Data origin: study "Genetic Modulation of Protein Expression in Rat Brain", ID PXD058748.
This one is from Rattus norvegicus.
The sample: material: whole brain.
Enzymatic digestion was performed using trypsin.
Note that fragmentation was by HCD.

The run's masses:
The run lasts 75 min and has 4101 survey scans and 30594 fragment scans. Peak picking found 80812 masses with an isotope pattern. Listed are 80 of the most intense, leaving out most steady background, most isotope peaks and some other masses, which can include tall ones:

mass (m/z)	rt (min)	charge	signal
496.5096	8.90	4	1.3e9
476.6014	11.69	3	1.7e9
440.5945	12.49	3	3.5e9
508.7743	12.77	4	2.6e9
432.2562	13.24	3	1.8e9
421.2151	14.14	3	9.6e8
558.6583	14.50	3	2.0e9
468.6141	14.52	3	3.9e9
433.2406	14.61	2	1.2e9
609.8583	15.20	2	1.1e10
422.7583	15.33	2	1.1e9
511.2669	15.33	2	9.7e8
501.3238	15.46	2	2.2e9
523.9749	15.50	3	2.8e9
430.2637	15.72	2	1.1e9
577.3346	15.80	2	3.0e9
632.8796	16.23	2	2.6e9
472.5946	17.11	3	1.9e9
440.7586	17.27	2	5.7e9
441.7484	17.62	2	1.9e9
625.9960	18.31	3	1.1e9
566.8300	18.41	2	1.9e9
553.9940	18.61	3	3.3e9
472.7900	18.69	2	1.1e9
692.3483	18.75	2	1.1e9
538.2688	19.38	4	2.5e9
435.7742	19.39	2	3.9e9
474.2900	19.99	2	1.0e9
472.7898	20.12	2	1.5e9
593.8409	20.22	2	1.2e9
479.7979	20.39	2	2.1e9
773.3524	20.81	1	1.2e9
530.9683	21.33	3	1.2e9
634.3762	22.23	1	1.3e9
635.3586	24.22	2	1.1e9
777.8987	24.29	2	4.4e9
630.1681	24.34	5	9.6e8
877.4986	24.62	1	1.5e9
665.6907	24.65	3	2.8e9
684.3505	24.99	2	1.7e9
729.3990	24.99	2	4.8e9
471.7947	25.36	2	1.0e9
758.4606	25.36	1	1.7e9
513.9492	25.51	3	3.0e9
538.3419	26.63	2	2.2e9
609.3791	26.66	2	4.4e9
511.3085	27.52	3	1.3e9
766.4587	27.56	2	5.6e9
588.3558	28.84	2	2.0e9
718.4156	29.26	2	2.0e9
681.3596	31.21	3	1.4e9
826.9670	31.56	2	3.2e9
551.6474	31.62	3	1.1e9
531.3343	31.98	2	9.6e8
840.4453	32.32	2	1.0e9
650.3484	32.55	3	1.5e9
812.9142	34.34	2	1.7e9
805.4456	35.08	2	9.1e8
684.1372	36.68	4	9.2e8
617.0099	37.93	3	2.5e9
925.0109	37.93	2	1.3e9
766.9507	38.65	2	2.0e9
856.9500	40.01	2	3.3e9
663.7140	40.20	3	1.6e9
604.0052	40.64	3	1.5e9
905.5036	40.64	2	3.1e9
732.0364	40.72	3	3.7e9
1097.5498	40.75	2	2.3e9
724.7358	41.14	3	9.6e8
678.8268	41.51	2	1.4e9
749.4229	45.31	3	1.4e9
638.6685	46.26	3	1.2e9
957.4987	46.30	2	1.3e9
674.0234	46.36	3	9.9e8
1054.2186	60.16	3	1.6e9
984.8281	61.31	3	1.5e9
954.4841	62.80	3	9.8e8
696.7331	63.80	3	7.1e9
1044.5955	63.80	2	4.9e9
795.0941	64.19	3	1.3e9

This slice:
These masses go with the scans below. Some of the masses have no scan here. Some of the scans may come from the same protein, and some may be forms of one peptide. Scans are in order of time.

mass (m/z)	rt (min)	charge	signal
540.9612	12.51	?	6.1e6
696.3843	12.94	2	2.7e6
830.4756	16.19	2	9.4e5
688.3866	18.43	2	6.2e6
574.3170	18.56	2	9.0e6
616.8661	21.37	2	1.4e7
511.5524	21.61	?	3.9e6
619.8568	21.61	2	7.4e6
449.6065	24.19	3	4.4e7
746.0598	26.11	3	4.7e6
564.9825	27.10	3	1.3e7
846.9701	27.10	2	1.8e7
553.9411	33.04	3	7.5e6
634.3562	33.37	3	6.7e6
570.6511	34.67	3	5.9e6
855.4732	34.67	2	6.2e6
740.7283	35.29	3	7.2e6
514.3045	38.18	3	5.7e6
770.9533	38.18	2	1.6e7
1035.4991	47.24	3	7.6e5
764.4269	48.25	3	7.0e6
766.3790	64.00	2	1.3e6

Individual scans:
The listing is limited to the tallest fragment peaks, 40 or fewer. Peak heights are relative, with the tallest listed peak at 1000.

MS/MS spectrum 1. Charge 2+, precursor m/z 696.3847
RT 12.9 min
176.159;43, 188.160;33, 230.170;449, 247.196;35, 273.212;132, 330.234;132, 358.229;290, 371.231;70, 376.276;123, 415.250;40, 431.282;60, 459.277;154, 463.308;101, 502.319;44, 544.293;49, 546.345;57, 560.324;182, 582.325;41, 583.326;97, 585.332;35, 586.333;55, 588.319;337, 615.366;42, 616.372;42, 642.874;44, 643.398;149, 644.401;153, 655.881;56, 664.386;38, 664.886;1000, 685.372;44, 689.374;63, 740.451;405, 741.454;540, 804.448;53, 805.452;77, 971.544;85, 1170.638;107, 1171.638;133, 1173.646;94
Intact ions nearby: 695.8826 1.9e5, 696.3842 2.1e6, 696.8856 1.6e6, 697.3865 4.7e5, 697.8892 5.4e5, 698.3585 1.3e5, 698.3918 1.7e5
Potential peptides: {"(tmt)-QTEPPM(ox)SK(tmt)": 0.99}
From: MAP7 domain-containing protein 2 (Map7d2, D4A4L4)
Annotated peaks:
176.159;43 = n/a, 188.160;33 = n/a, 230.170;449 = intact tag, 247.196;35 = n/a, 273.212;132 = n/a, 330.234;132 = a1, 358.229;290 = b1, 371.231;70 = n/a, 376.276;123 = y1, 415.250;40 = n/a, 431.282;60 = a2, 459.277;154 = b2, 463.308;101 = y2, 502.319;44 = n/a, 544.293;49 = n/a, 546.345;57 = y3-CH4SO, 560.324;182 = a3, 582.325;41 = n/a, 583.326;97 = n/a, 585.332;35 = n/a, 586.333;55 = n/a, 588.319;337 = b3, 615.366;42 = n/a, 616.372;42 = n/a, 642.874;44 = n/a, 643.398;149 = y4-CH4SO, 644.401;153 = n/a, 655.881;56 = n/a, 664.386;38 = precursor-CH4SO 2+, 664.886;1000 = n/a, 685.372;44 = b4, 689.374;63 = n/a, 740.451;405 = y5-CH4SO, 741.454;540 = n/a, 804.448;53 = y5, 805.452;77 = n/a, 971.544;85 = n/a, 1170.638;107 = n/a, 1171.638;133 = n/a, 1173.646;94 = n/a

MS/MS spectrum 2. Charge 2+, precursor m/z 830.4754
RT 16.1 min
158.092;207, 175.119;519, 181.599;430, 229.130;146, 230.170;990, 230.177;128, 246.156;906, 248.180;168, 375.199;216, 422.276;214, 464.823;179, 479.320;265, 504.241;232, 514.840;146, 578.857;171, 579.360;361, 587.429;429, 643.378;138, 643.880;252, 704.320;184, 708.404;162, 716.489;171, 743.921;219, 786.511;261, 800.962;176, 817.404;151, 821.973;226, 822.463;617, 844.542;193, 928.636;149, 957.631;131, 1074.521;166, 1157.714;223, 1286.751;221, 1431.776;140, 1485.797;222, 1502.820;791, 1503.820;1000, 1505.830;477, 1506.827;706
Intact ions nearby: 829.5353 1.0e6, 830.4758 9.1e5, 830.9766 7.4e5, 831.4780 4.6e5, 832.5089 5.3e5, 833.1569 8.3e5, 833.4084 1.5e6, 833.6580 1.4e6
Potential peptides: {"(tmt)-K(tmt)QQLAEEEAR": 0.99}
From: Inverted formin 2 (Inf2, A0ABK0LVR6)
Annotated peaks:
158.092;207 = y1-NH3, 175.119;519 = y1, 181.599;430 = n/a, 229.130;146 = y2-NH3, 230.170;990 = intact tag, 230.177;128 = n/a, 246.156;906 = y2, 248.180;168 = n/a, 375.199;216 = y3, 422.276;214 = n/a, 464.823;179 = n/a, 479.320;265 = n/a, 504.241;232 = y4, 514.840;146 = n/a, 578.857;171 = b6 2+, 579.360;361 = n/a, 587.429;429 = b1, 643.378;138 = b7 2+, 643.880;252 = n/a, 704.320;184 = y6, 708.404;162 = n/a, 716.489;171 = n/a, 743.921;219 = n/a, 786.511;261 = n/a, 800.962;176 = n/a, 817.404;151 = y7, 821.973;226 = n/a, 822.463;617 = n/a, 844.542;193 = n/a, 928.636;149 = n/a, 957.631;131 = n/a, 1074.521;166 = n/a, 1157.714;223 = n/a, 1286.751;221 = n/a, 1431.776;140 = n/a, 1485.797;222 = n/a, 1502.820;791 = n/a, 1503.820;1000 = n/a, 1505.830;477 = n/a, 1506.827;706 = n/a

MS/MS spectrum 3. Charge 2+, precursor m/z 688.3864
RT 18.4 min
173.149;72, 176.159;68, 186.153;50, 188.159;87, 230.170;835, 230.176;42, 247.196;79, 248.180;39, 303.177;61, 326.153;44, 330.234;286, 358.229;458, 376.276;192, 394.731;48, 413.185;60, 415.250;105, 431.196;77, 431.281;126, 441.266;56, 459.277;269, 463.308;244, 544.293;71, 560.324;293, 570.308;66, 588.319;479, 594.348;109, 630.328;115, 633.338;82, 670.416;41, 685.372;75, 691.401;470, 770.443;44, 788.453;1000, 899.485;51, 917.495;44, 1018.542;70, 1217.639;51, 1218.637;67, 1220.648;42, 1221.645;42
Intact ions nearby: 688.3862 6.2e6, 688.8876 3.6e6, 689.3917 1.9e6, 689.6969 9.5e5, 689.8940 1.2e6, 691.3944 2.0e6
Compared with scan 1, this peptide measures about 16.00 Da lighter. Recurring here: scan 1's b1, b2, b3, b4, y1 and y2. Shifted by that mass: that scan's y5 to 788.453.
Potential peptides: {"(tmt)-QTEPPMSK(tmt)": 0.99}
From: MAP7 domain-containing protein 2 (Map7d2, D4A4L4)
Annotated peaks:
173.149;72 = n/a, 176.159;68 = n/a, 186.153;50 = n/a, 188.159;87 = n/a, 230.170;835 = intact tag, 230.176;42 = n/a, 247.196;79 = n/a, 248.180;39 = n/a, 303.177;61 = n/a, 326.153;44 = internal PPM, 330.234;286 = a1, 358.229;458 = b1, 376.276;192 = y1, 394.731;48 = y5 2+, 413.185;60 = internal PPMS, 415.250;105 = n/a, 431.196;77 = n/a, 431.281;126 = a2, 441.266;56 = b2-H2O, 459.277;269 = b2, 463.308;244 = y2, 544.293;71 = n/a, 560.324;293 = a3, 570.308;66 = b3-H2O, 588.319;479 = b3, 594.348;109 = y3, 630.328;115 = n/a, 633.338;82 = n/a, 670.416;41 = n/a, 685.372;75 = b4, 691.401;470 = y4, 770.443;44 = y5-H2O, 788.453;1000 = y5, 899.485;51 = y6-H2O, 917.495;44 = y6, 1018.542;70 = y7, 1217.639;51 = n/a, 1218.637;67 = n/a, 1220.648;42 = n/a, 1221.645;42 = n/a

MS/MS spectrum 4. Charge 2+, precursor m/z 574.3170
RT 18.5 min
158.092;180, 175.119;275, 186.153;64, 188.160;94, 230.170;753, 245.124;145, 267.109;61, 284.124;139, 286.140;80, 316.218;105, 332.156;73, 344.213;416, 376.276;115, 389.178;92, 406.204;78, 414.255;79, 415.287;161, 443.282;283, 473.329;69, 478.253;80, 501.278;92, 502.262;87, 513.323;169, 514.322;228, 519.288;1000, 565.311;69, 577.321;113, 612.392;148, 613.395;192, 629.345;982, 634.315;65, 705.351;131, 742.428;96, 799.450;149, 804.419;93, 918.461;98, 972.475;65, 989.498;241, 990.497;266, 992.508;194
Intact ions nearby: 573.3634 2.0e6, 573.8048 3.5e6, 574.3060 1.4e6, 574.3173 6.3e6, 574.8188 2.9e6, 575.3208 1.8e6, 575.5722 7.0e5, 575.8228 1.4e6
Potential peptides: {"(tmt)-NVADLGSSR": 0.99}
From: Protein transport protein sec16 (Sec16a, A0A8I5ZTA3)
Annotated peaks:
158.092;180 = y1-NH3, 175.119;275 = y1, 186.153;64 = n/a, 188.160;94 = n/a, 230.170;753 = intact tag, 245.124;145 = y2-NH3, 267.109;61 = n/a, 284.124;139 = n/a, 286.140;80 = internal VAD, 316.218;105 = a1, 332.156;73 = y3-NH3, 344.213;416 = b1, 376.276;115 = n/a, 389.178;92 = y4-NH3, 406.204;78 = y4, 414.255;79 = n/a, 415.287;161 = a2, 443.282;283 = b2, 473.329;69 = n/a, 478.253;80 = n/a, 501.278;92 = y5-H2O, 502.262;87 = y5-NH3, 513.323;169 = n/a, 514.322;228 = b3, 519.288;1000 = y5, 565.311;69 = precursor-H2O 2+, 577.321;113 = n/a, 612.392;148 = n/a, 613.395;192 = n/a, 629.345;982 = b4, 634.315;65 = y6, 705.351;131 = y7, 742.428;96 = b5, 799.450;149 = b6, 804.419;93 = y8, 918.461;98 = n/a, 972.475;65 = n/a, 989.498;241 = n/a, 990.497;266 = n/a, 992.508;194 = n/a

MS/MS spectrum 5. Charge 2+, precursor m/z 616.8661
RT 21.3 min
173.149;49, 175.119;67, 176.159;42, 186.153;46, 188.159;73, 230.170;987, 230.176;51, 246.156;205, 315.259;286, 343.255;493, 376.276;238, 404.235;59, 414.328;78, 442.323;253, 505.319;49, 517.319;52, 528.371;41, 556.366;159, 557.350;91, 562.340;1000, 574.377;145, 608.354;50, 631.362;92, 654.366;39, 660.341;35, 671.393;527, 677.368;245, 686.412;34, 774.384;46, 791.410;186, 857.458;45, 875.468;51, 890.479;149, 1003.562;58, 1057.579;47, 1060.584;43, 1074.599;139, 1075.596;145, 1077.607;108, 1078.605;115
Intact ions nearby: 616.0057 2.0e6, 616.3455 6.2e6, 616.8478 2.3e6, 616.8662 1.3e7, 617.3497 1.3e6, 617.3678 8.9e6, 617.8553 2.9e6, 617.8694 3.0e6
Potential peptides: {"(tmt)-IVDNGEK(tmt)": 0.99}
From: RCG20855 (Adam4l1, A6JDM3)
Annotated peaks:
173.149;49 = n/a, 175.119;67 = n/a, 176.159;42 = n/a, 186.153;46 = n/a, 188.159;73 = n/a, 230.170;987 = intact tag, 230.176;51 = n/a, 246.156;205 = n/a, 315.259;286 = a1, 343.255;493 = b1, 376.276;238 = y1, 404.235;59 = n/a, 414.328;78 = a2, 442.323;253 = b2, 505.319;49 = y2, 517.319;52 = n/a, 528.371;41 = n/a, 556.366;159 = n/a, 557.350;91 = b3, 562.340;1000 = y3, 574.377;145 = n/a, 608.354;50 = precursor-NH3 2+, 631.362;92 = n/a, 654.366;39 = b4-NH3, 660.341;35 = n/a, 671.393;527 = b4, 677.368;245 = n/a, 686.412;34 = n/a, 774.384;46 = y5-NH3, 791.410;186 = y5, 857.458;45 = b6, 875.468;51 = n/a, 890.479;149 = y6, 1003.562;58 = n/a, 1057.579;47 = n/a, 1060.584;43 = n/a, 1074.599;139 = n/a, 1075.596;145 = n/a, 1077.607;108 = n/a, 1078.605;115 = n/a

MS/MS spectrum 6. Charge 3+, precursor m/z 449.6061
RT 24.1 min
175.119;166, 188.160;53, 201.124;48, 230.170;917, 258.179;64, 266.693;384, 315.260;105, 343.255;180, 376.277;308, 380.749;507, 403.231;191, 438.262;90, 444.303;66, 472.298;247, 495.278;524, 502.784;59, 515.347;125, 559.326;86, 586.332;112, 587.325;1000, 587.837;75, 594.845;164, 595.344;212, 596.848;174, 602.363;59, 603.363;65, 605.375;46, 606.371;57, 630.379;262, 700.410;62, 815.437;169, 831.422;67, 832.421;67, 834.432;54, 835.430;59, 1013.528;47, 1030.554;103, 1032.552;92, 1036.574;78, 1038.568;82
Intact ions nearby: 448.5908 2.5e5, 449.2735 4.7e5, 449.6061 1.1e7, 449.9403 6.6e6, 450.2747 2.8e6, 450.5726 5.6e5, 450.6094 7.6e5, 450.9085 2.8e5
Potential peptides: {"(tmt)-LEDIDRK(tmt)": 0.99}
From: RCG55706 (Stam, A0A0G2K9W6)
Annotated peaks:
175.119;166 = n/a, 188.160;53 = n/a, 201.124;48 = n/a, 230.170;917 = intact tag, 258.179;64 = y2-NH3 2+, 266.693;384 = y2 2+, 315.260;105 = a1, 343.255;180 = b1, 376.277;308 = y1, 380.749;507 = y4 2+, 403.231;191 = n/a, 438.262;90 = y5 2+, 444.303;66 = a2, 472.298;247 = b2, 495.278;524 = n/a, 502.784;59 = y6 2+, 515.347;125 = y2-NH3, 559.326;86 = a3, 586.332;112 = n/a, 587.325;1000 = b3, 587.837;75 = n/a, 594.845;164 = n/a, 595.344;212 = n/a, 596.848;174 = n/a, 602.363;59 = n/a, 603.363;65 = n/a, 605.375;46 = n/a, 606.371;57 = n/a, 630.379;262 = y3-NH3, 700.410;62 = b4, 815.437;169 = b5, 831.422;67 = n/a, 832.421;67 = n/a, 834.432;54 = n/a, 835.430;59 = n/a, 1013.528;47 = n/a, 1030.554;103 = n/a, 1032.552;92 = n/a, 1036.574;78 = n/a, 1038.568;82 = n/a

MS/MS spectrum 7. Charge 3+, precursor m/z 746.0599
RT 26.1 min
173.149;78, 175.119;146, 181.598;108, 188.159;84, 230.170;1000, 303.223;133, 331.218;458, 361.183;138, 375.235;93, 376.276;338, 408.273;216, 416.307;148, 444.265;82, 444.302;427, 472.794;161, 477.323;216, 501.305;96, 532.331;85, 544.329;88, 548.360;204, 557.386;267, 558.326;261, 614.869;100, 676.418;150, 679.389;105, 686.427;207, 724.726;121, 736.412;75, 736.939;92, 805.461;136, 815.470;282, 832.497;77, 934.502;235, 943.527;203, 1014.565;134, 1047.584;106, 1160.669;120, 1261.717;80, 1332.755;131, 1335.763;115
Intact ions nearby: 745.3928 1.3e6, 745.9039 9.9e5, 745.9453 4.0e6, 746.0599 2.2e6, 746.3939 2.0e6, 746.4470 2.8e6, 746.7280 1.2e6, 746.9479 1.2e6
Potential peptides: {"(tmt)-LK(tmt)DGENLENNM(ox)ESLR": 0.90}
From: Ras GTPase-activating protein 3 (Rasa3, Q9QYJ2)
Annotated peaks:
173.149;78 = n/a, 175.119;146 = y1, 181.598;108 = n/a, 188.159;84 = n/a, 230.170;1000 = intact tag, 303.223;133 = n/a, 331.218;458 = n/a, 361.183;138 = n/a, 375.235;93 = y3, 376.276;338 = n/a, 408.273;216 = b3 2+, 416.307;148 = n/a, 444.265;82 = n/a, 444.302;427 = n/a, 472.794;161 = n/a, 477.323;216 = n/a, 501.305;96 = b5 2+, 532.331;85 = n/a, 544.329;88 = n/a, 548.360;204 = n/a, 557.386;267 = n/a, 558.326;261 = b6 2+, 614.869;100 = b7 2+, 676.418;150 = n/a, 679.389;105 = b8 2+, 686.427;207 = n/a, 724.726;121 = precursor-CH4SO 3+, 736.412;75 = b9 2+, 736.939;92 = n/a, 805.461;136 = n/a, 815.470;282 = n/a, 832.497;77 = n/a, 934.502;235 = n/a, 943.527;203 = n/a, 1014.565;134 = n/a, 1047.584;106 = n/a, 1160.669;120 = n/a, 1261.717;80 = n/a, 1332.755;131 = n/a, 1335.763;115 = n/a
Probably co-isolated: (tmt)-TIIEEQATK(tmt) [z=2] - y1 376.276, b2 444.302, y2 477.323, y3 548.360, b3 557.386, y4 676.418, b4 686.427, y5 805.461, b5 815.470, y6 934.502, b6 943.527, b7 1014.565, y7 1047.584, y8 1160.669

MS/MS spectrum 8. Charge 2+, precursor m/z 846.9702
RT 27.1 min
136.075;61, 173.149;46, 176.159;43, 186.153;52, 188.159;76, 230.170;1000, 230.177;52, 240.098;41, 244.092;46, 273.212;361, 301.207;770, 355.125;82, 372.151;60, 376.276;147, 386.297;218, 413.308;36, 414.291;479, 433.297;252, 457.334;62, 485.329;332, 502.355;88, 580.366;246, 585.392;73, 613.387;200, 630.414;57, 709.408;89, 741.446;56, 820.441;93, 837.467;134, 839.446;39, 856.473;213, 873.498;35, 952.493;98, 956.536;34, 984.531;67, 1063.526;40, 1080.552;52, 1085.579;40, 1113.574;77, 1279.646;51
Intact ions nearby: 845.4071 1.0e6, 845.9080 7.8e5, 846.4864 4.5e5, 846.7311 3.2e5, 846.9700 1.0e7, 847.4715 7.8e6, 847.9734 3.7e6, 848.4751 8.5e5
Potential peptides: {"(tmt)-AIAQQDQEFGK(tmt)": 0.99}
From: Tankyrase 1 binding protein 1 (Tnks1bp1, D3ZF26)
Annotated peaks:
136.075;61 = n/a, 173.149;46 = n/a, 176.159;43 = n/a, 186.153;52 = n/a, 188.159;76 = n/a, 230.170;1000 = intact tag, 230.177;52 = n/a, 240.098;41 = n/a, 244.092;46 = internal QD, 273.212;361 = a1, 301.207;770 = b1, 355.125;82 = n/a, 372.151;60 = internal QQD, 376.276;147 = y1, 386.297;218 = a2, 413.308;36 = n/a, 414.291;479 = b2, 433.297;252 = y2, 457.334;62 = a3, 485.329;332 = b3, 502.355;88 = n/a, 580.366;246 = y3, 585.392;73 = a4, 613.387;200 = b4, 630.414;57 = n/a, 709.408;89 = y4, 741.446;56 = b5, 820.441;93 = y5-NH3, 837.467;134 = y5, 839.446;39 = b6-NH3, 856.473;213 = b6, 873.498;35 = n/a, 952.493;98 = y6, 956.536;34 = a7, 984.531;67 = b7, 1063.526;40 = y7-NH3, 1080.552;52 = y7, 1085.579;40 = a8, 1113.574;77 = b8, 1279.646;51 = y9

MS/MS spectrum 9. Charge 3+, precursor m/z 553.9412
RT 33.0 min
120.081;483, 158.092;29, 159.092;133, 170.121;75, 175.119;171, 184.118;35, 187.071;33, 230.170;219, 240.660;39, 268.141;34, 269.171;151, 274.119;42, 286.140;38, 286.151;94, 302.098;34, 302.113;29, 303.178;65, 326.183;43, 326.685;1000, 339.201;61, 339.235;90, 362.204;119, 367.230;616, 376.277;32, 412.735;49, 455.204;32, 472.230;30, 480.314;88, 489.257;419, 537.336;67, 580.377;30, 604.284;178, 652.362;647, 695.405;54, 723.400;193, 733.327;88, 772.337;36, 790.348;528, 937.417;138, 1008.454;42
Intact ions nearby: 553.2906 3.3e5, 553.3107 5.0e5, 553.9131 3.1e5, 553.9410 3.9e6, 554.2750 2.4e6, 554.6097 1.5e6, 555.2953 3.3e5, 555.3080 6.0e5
Potential peptides: {"(tmt)-HLGDAFGEDWQR": 0.99}
From: SHC-transforming protein 3 (Shc3, O70143)
Annotated peaks:
120.081;483 = imm. F, 158.092;29 = y1-NH3, 159.092;133 = imm. W, 170.121;75 = n/a, 175.119;171 = y1, 184.118;35 = b1 2+, 187.071;33 = internal DA, 230.170;219 = intact tag, 240.660;39 = b2 2+, 268.141;34 = n/a, 269.171;151 = b3 2+, 274.119;42 = internal DW-CO, 286.140;38 = internal LGD, 286.151;94 = y2-NH3, 302.098;34 = internal GED, 302.113;29 = internal DW, 303.178;65 = y2, 326.183;43 = n/a, 326.685;1000 = b4 2+, 339.201;61 = n/a, 339.235;90 = a1, 362.204;119 = b5 2+, 367.230;616 = b1, 376.277;32 = n/a, 412.735;49 = n/a, 455.204;32 = n/a, 472.230;30 = y3-NH3, 480.314;88 = b2, 489.257;419 = y3, 537.336;67 = b3, 580.377;30 = n/a, 604.284;178 = y4, 652.362;647 = b4, 695.405;54 = a5, 723.400;193 = b5, 733.327;88 = y5, 772.337;36 = y6-H2O, 790.348;528 = y6, 937.417;138 = y7, 1008.454;42 = y8

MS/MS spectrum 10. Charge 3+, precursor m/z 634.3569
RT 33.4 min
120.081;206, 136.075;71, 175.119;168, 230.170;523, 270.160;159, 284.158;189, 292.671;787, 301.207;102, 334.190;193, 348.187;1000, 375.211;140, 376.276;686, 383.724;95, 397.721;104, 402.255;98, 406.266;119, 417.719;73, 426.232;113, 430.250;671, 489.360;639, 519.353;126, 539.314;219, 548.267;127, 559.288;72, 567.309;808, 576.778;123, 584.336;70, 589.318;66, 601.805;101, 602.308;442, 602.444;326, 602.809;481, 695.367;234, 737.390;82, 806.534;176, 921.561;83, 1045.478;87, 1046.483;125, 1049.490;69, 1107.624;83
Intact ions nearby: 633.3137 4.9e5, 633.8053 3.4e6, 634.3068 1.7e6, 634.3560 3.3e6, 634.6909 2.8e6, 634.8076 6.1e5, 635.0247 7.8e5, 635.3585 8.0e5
Potential peptides: {"(tmt)-AEHQVGEDGFLLK(tmt)": 0.99}
From: Signal transducer and activator of transcription (Stat5a, A0A8I6AWF7)
Annotated peaks:
120.081;206 = imm. F, 136.075;71 = n/a, 175.119;168 = n/a, 230.170;523 = intact tag, 270.160;159 = n/a, 284.158;189 = b3 2+, 292.671;787 = n/a, 301.207;102 = b1, 334.190;193 = n/a, 348.187;1000 = b4 2+, 375.211;140 = n/a, 376.276;686 = y1, 383.724;95 = n/a, 397.721;104 = b5 2+, 402.255;98 = a2, 406.266;119 = n/a, 417.719;73 = b6-NH3 2+, 426.232;113 = b6 2+, 430.250;671 = b2, 489.360;639 = y2, 519.353;126 = n/a, 539.314;219 = a3, 548.267;127 = b8 2+, 559.288;72 = n/a, 567.309;808 = b3, 576.778;123 = b9 2+, 584.336;70 = n/a, 589.318;66 = n/a, 601.805;101 = n/a, 602.308;442 = n/a, 602.444;326 = y3, 602.809;481 = n/a, 695.367;234 = b4, 737.390;82 = n/a, 806.534;176 = y5, 921.561;83 = y6, 1045.478;87 = n/a, 1046.483;125 = n/a, 1049.490;69 = n/a, 1107.624;83 = y8

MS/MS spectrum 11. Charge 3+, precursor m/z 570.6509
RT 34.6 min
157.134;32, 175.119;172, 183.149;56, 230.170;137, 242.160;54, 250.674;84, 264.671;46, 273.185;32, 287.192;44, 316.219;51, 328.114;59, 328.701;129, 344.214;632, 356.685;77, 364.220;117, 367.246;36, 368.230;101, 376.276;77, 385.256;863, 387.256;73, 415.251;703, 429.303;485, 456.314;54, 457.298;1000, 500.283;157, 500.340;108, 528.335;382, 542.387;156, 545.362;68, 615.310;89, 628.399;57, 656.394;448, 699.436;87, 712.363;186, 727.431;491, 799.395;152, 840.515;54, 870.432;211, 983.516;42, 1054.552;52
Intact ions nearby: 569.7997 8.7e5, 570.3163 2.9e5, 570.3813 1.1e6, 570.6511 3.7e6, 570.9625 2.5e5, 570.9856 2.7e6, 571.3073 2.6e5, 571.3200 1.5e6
Potential peptides: {"(tmt)-GQIQALASPDDPIR": 0.99}
From: T-complex 11 like 1 (Tcp11l1, A0A8I5ZPS2)
Annotated peaks:
157.134;32 = n/a, 175.119;172 = y1, 183.149;56 = n/a, 230.170;137 = intact tag, 242.160;54 = n/a, 250.674;84 = n/a, 264.671;46 = n/a, 273.185;32 = n/a, 287.192;44 = b1, 316.219;51 = n/a, 328.114;59 = internal PDD, 328.701;129 = n/a, 344.214;632 = n/a, 356.685;77 = y6 2+, 364.220;117 = n/a, 367.246;36 = y3-H2O, 368.230;101 = y3-NH3, 376.276;77 = n/a, 385.256;863 = y3, 387.256;73 = a2, 415.251;703 = b2, 429.303;485 = n/a, 456.314;54 = n/a, 457.298;1000 = n/a, 500.283;157 = y4, 500.340;108 = a3, 528.335;382 = b3, 542.387;156 = n/a, 545.362;68 = n/a, 615.310;89 = y5, 628.399;57 = a4, 656.394;448 = b4, 699.436;87 = a5, 712.363;186 = y6, 727.431;491 = b5, 799.395;152 = y7, 840.515;54 = b6, 870.432;211 = y8, 983.516;42 = y9, 1054.552;52 = y10

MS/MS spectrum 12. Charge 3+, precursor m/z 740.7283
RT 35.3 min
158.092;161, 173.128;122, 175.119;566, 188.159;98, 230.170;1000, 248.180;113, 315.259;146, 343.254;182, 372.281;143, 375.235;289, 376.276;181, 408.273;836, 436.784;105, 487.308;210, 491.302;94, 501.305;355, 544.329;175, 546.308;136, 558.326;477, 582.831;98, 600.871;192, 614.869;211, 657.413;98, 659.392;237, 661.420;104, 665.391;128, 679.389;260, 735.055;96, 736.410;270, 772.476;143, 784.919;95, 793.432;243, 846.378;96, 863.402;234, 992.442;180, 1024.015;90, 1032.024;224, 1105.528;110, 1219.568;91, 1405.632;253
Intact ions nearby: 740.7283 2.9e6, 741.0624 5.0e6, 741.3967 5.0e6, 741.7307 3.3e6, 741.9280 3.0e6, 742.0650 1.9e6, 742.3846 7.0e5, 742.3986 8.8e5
Relative to scan 7, this peptide measures about 15.99 Da lighter. Recurring here: scan 7's b3 2+, b5 2+, b6 2+, b7 2+, b8 2+, b9 2+, y1 and y3.
Potential peptides: {"(tmt)-LK(tmt)DGENLENNMESLR": 0.99}
From: Ras GTPase-activating protein 3 (Rasa3, Q9QYJ2)
Annotated peaks:
158.092;161 = y1-NH3, 173.128;122 = n/a, 175.119;566 = y1, 188.159;98 = n/a, 230.170;1000 = intact tag, 248.180;113 = n/a, 315.259;146 = a1, 343.254;182 = b1, 372.281;143 = n/a, 375.235;289 = y3, 376.276;181 = n/a, 408.273;836 = b3 2+, 436.784;105 = b4 2+, 487.308;210 = n/a, 491.302;94 = n/a, 501.305;355 = b5 2+, 544.329;175 = n/a, 546.308;136 = n/a, 558.326;477 = b6 2+, 582.831;98 = n/a, 600.871;192 = n/a, 614.869;211 = b7 2+, 657.413;98 = n/a, 659.392;237 = n/a, 661.420;104 = n/a, 665.391;128 = n/a, 679.389;260 = b8 2+, 735.055;96 = precursor-NH3 3+, 736.410;270 = b9 2+, 772.476;143 = n/a, 784.919;95 = b10-NH3 2+, 793.432;243 = b10 2+, 846.378;96 = y7-NH3, 863.402;234 = y7, 992.442;180 = y8, 1024.015;90 = n/a, 1032.024;224 = n/a, 1105.528;110 = y9, 1219.568;91 = y10, 1405.632;253 = y12

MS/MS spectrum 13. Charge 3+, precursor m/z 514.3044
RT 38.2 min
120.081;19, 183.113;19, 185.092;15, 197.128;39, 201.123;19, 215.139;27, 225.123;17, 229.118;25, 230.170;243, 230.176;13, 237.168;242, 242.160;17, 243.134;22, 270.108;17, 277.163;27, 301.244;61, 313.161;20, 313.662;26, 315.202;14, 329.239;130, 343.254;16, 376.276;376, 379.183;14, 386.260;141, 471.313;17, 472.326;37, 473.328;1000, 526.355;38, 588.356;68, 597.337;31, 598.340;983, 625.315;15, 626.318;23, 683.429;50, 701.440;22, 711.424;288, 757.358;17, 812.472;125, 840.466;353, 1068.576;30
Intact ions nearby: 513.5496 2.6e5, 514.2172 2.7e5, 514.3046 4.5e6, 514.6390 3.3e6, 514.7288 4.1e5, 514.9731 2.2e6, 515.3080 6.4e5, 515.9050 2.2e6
Potential peptides: {"(tmt)-VGPDLELDPK(tmt)": 0.99}
From: Tankyrase 1 binding protein 1 (Tnks1bp1, D3ZF26)
Annotated peaks:
120.081;19 = n/a, 183.113;19 = n/a, 185.092;15 = n/a, 197.128;39 = n/a, 201.123;19 = internal DL-CO, 215.139;27 = internal LE-CO, 225.123;17 = internal LE-H2O, 229.118;25 = internal DL, 230.170;243 = intact tag, 230.176;13 = n/a, 237.168;242 = y2 2+, 242.160;17 = n/a, 243.134;22 = internal LE, 270.108;17 = internal GPD, 277.163;27 = n/a, 301.244;61 = a1, 313.161;20 = n/a, 313.662;26 = n/a, 315.202;14 = n/a, 329.239;130 = b1, 343.254;16 = n/a, 376.276;376 = y1, 379.183;14 = n/a, 386.260;141 = b2, 471.313;17 = n/a, 472.326;37 = n/a, 473.328;1000 = y2, 526.355;38 = n/a, 588.356;68 = y3, 597.337;31 = n/a, 598.340;983 = b4, 625.315;15 = n/a, 626.318;23 = n/a, 683.429;50 = y4-H2O, 701.440;22 = y4, 711.424;288 = b5, 757.358;17 = n/a, 812.472;125 = y5-H2O, 840.466;353 = b6, 1068.576;30 = b8

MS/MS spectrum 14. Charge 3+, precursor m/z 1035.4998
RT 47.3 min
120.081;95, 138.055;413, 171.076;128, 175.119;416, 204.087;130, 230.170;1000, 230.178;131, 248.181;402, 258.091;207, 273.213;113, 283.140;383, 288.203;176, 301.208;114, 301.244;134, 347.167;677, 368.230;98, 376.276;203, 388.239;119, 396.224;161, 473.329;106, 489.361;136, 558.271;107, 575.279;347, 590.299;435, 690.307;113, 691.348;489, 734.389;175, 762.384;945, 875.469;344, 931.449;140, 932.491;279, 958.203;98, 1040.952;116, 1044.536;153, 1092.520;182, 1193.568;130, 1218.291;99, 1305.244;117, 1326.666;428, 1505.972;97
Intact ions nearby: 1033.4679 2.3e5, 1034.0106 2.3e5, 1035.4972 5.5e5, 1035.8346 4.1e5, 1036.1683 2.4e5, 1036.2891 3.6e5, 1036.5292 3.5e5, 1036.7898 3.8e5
Potential peptides: {"(tmt)-ASSDTAIGC(cam)TPC(cam)TGGLPANIQLDIDGDR": 0.99}
From: Ras GTPase-activating protein 3 (Rasa3, Q9QYJ2)
Annotated peaks:
120.081;95 = n/a, 138.055;413 = n/a, 171.076;128 = n/a, 175.119;416 = y1, 204.087;130 = n/a, 230.170;1000 = intact tag, 230.178;131 = n/a, 248.181;402 = n/a, 258.091;207 = internal PC(cam), 273.213;113 = a1, 283.140;383 = internal PAN, 288.203;176 = n/a, 301.208;114 = b1, 301.244;134 = n/a, 347.167;677 = y3, 368.230;98 = n/a, 376.276;203 = n/a, 388.239;119 = b2, 396.224;161 = internal LPAN, 473.329;106 = n/a, 489.361;136 = n/a, 558.271;107 = n/a, 575.279;347 = y5, 590.299;435 = b4, 690.307;113 = y6, 691.348;489 = b5, 734.389;175 = a6, 762.384;945 = b6, 875.469;344 = b7, 931.449;140 = y8, 932.491;279 = b8, 958.203;98 = n/a, 1040.952;116 = n/a, 1044.536;153 = y9, 1092.520;182 = b9, 1193.568;130 = b10, 1218.291;99 = n/a, 1305.244;117 = n/a, 1326.666;428 = y12, 1505.972;97 = n/a

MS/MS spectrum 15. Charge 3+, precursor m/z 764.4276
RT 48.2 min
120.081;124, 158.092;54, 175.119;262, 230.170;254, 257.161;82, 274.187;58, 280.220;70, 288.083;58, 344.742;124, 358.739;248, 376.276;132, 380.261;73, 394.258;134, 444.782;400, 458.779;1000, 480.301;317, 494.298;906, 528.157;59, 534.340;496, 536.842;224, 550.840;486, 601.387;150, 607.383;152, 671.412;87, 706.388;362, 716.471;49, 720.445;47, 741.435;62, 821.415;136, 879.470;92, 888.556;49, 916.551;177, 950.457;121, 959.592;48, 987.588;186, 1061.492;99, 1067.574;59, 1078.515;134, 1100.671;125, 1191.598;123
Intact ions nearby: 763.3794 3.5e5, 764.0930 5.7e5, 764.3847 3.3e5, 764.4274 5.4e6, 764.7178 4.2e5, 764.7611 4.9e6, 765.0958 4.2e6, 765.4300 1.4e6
Potential peptides: {"(tmt)-K(tmt)EAEALLQEDGDFLVR": 0.99}
From: SHC-transforming protein 3 (Shc3, O70143)
Annotated peaks:
120.081;124 = imm. F, 158.092;54 = y1-NH3, 175.119;262 = y1, 230.170;254 = intact tag, 257.161;82 = y2-NH3, 274.187;58 = y2, 280.220;70 = n/a, 288.083;58 = internal DGD, 344.742;124 = n/a, 358.739;248 = b2 2+, 376.276;132 = n/a, 380.261;73 = n/a, 394.258;134 = b3 2+, 444.782;400 = n/a, 458.779;1000 = b4 2+, 480.301;317 = n/a, 494.298;906 = b5 2+, 528.157;59 = n/a, 534.340;496 = y4, 536.842;224 = n/a, 550.840;486 = b6 2+, 601.387;150 = n/a, 607.383;152 = b7 2+, 671.412;87 = b8 2+, 706.388;362 = y6, 716.471;49 = b2, 720.445;47 = n/a, 741.435;62 = n/a, 821.415;136 = y7, 879.470;92 = b12 2+, 888.556;49 = a4, 916.551;177 = b4, 950.457;121 = y8, 959.592;48 = a5, 987.588;186 = b5, 1061.492;99 = y9-NH3, 1067.574;59 = n/a, 1078.515;134 = y9, 1100.671;125 = b6, 1191.598;123 = y10

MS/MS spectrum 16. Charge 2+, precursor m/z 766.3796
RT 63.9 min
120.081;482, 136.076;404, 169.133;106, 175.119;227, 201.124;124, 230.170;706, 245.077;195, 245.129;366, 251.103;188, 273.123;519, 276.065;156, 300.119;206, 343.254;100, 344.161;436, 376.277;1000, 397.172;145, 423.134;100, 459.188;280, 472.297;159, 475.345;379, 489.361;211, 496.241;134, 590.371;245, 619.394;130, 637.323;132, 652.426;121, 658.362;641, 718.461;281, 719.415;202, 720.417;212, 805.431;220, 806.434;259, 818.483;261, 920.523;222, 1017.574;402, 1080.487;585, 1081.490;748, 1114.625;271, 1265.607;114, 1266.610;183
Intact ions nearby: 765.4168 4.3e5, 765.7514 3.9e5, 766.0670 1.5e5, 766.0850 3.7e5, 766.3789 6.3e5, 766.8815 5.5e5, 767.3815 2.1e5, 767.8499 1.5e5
Potential peptides: {"(ac)-MDEPPSDVLAFLR": 0.75}
From: Surfeit 2 (Surf2, A6JTJ3), if the peptide is right
Annotated peaks:
120.081;482 = imm. F, 136.076;404 = n/a, 169.133;106 = n/a, 175.119;227 = y1, 201.124;124 = n/a, 230.170;706 = n/a, 245.077;195 = n/a, 245.129;366 = n/a, 251.103;188 = n/a, 273.123;519 = n/a, 276.065;156 = n/a, 300.119;206 = n/a, 343.254;100 = n/a, 344.161;436 = n/a, 376.277;1000 = n/a, 397.172;145 = n/a, 423.134;100 = n/a, 459.188;280 = n/a, 472.297;159 = n/a, 475.345;379 = n/a, 489.361;211 = n/a, 496.241;134 = n/a, 590.371;245 = n/a, 619.394;130 = y5, 637.323;132 = n/a, 652.426;121 = n/a, 658.362;641 = n/a, 718.461;281 = y6, 719.415;202 = n/a, 720.417;212 = n/a, 805.431;220 = n/a, 806.434;259 = n/a, 818.483;261 = n/a, 920.523;222 = y8, 1017.574;402 = y9, 1080.487;585 = n/a, 1081.490;748 = n/a, 1114.625;271 = y10, 1265.607;114 = n/a, 1266.610;183 = n/a

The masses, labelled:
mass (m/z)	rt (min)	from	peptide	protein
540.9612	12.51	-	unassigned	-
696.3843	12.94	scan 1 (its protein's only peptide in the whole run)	(tmt)-QTEPPM(ox)SK(tmt)	Map7d2 (rests on one peptide)
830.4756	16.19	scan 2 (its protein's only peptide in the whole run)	(tmt)-K(tmt)QQLAEEEAR	Inf2 (rests on one peptide)
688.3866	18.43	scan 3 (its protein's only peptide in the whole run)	(tmt)-QTEPPMSK(tmt)	Map7d2 (rests on one peptide)
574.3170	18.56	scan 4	(tmt)-NVADLGSSR	Sec16a
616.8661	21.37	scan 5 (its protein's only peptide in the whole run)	(tmt)-IVDNGEK(tmt)	Adam4l1 (rests on one peptide)
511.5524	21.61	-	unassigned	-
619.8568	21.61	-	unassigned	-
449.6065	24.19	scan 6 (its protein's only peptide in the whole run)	(tmt)-LEDIDRK(tmt)	Stam (rests on one peptide)
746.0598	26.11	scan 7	(tmt)-LK(tmt)DGENLENNM(ox)ESLR	Rasa3
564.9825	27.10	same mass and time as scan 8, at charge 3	(tmt)-AIAQQDQEFGK(tmt)	Tnks1bp1
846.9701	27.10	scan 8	(tmt)-AIAQQDQEFGK(tmt)	Tnks1bp1
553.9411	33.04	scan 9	(tmt)-HLGDAFGEDWQR	Shc3
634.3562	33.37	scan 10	(tmt)-AEHQVGEDGFLLK(tmt)	Stat5a
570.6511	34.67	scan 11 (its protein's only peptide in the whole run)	(tmt)-GQIQALASPDDPIR	Tcp11l1 (rests on one peptide)
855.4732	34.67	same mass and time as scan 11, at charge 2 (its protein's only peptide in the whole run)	(tmt)-GQIQALASPDDPIR	Tcp11l1 (rests on one peptide)
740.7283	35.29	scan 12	(tmt)-LK(tmt)DGENLENNMESLR	Rasa3
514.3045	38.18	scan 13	(tmt)-VGPDLELDPK(tmt)	Tnks1bp1
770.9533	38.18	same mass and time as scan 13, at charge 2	(tmt)-VGPDLELDPK(tmt)	Tnks1bp1
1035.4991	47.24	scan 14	(tmt)-ASSDTAIGC(cam)TPC(cam)TGGLPANIQLDIDGDR	Rasa3
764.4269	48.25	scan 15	(tmt)-K(tmt)EAEALLQEDGDFLVR	Shc3
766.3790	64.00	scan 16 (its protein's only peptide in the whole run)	(ac)-MDEPPSDVLAFLR (uncertain)	Surf2, if the peptide is right (rests on one peptide)

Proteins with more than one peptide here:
- Scans 7, 12 and 14: 2 peptides of Ras GTPase-activating protein 3 (Rasa3, Q9QYJ2). These scans cover residues 417-431 and 701-728 of its 834 residues.
- Scans 8 and 13: 2 peptides of Tankyrase 1 binding protein 1 (Tnks1bp1, D3ZF26). These scans cover residues 932-942 and 1345-1354 of its 1705 residues.
- Scans 9 and 15: 2 peptides of SHC-transforming protein 3 (Shc3, O70143). These scans cover residues 384-395 and 507-522 of its 594 residues.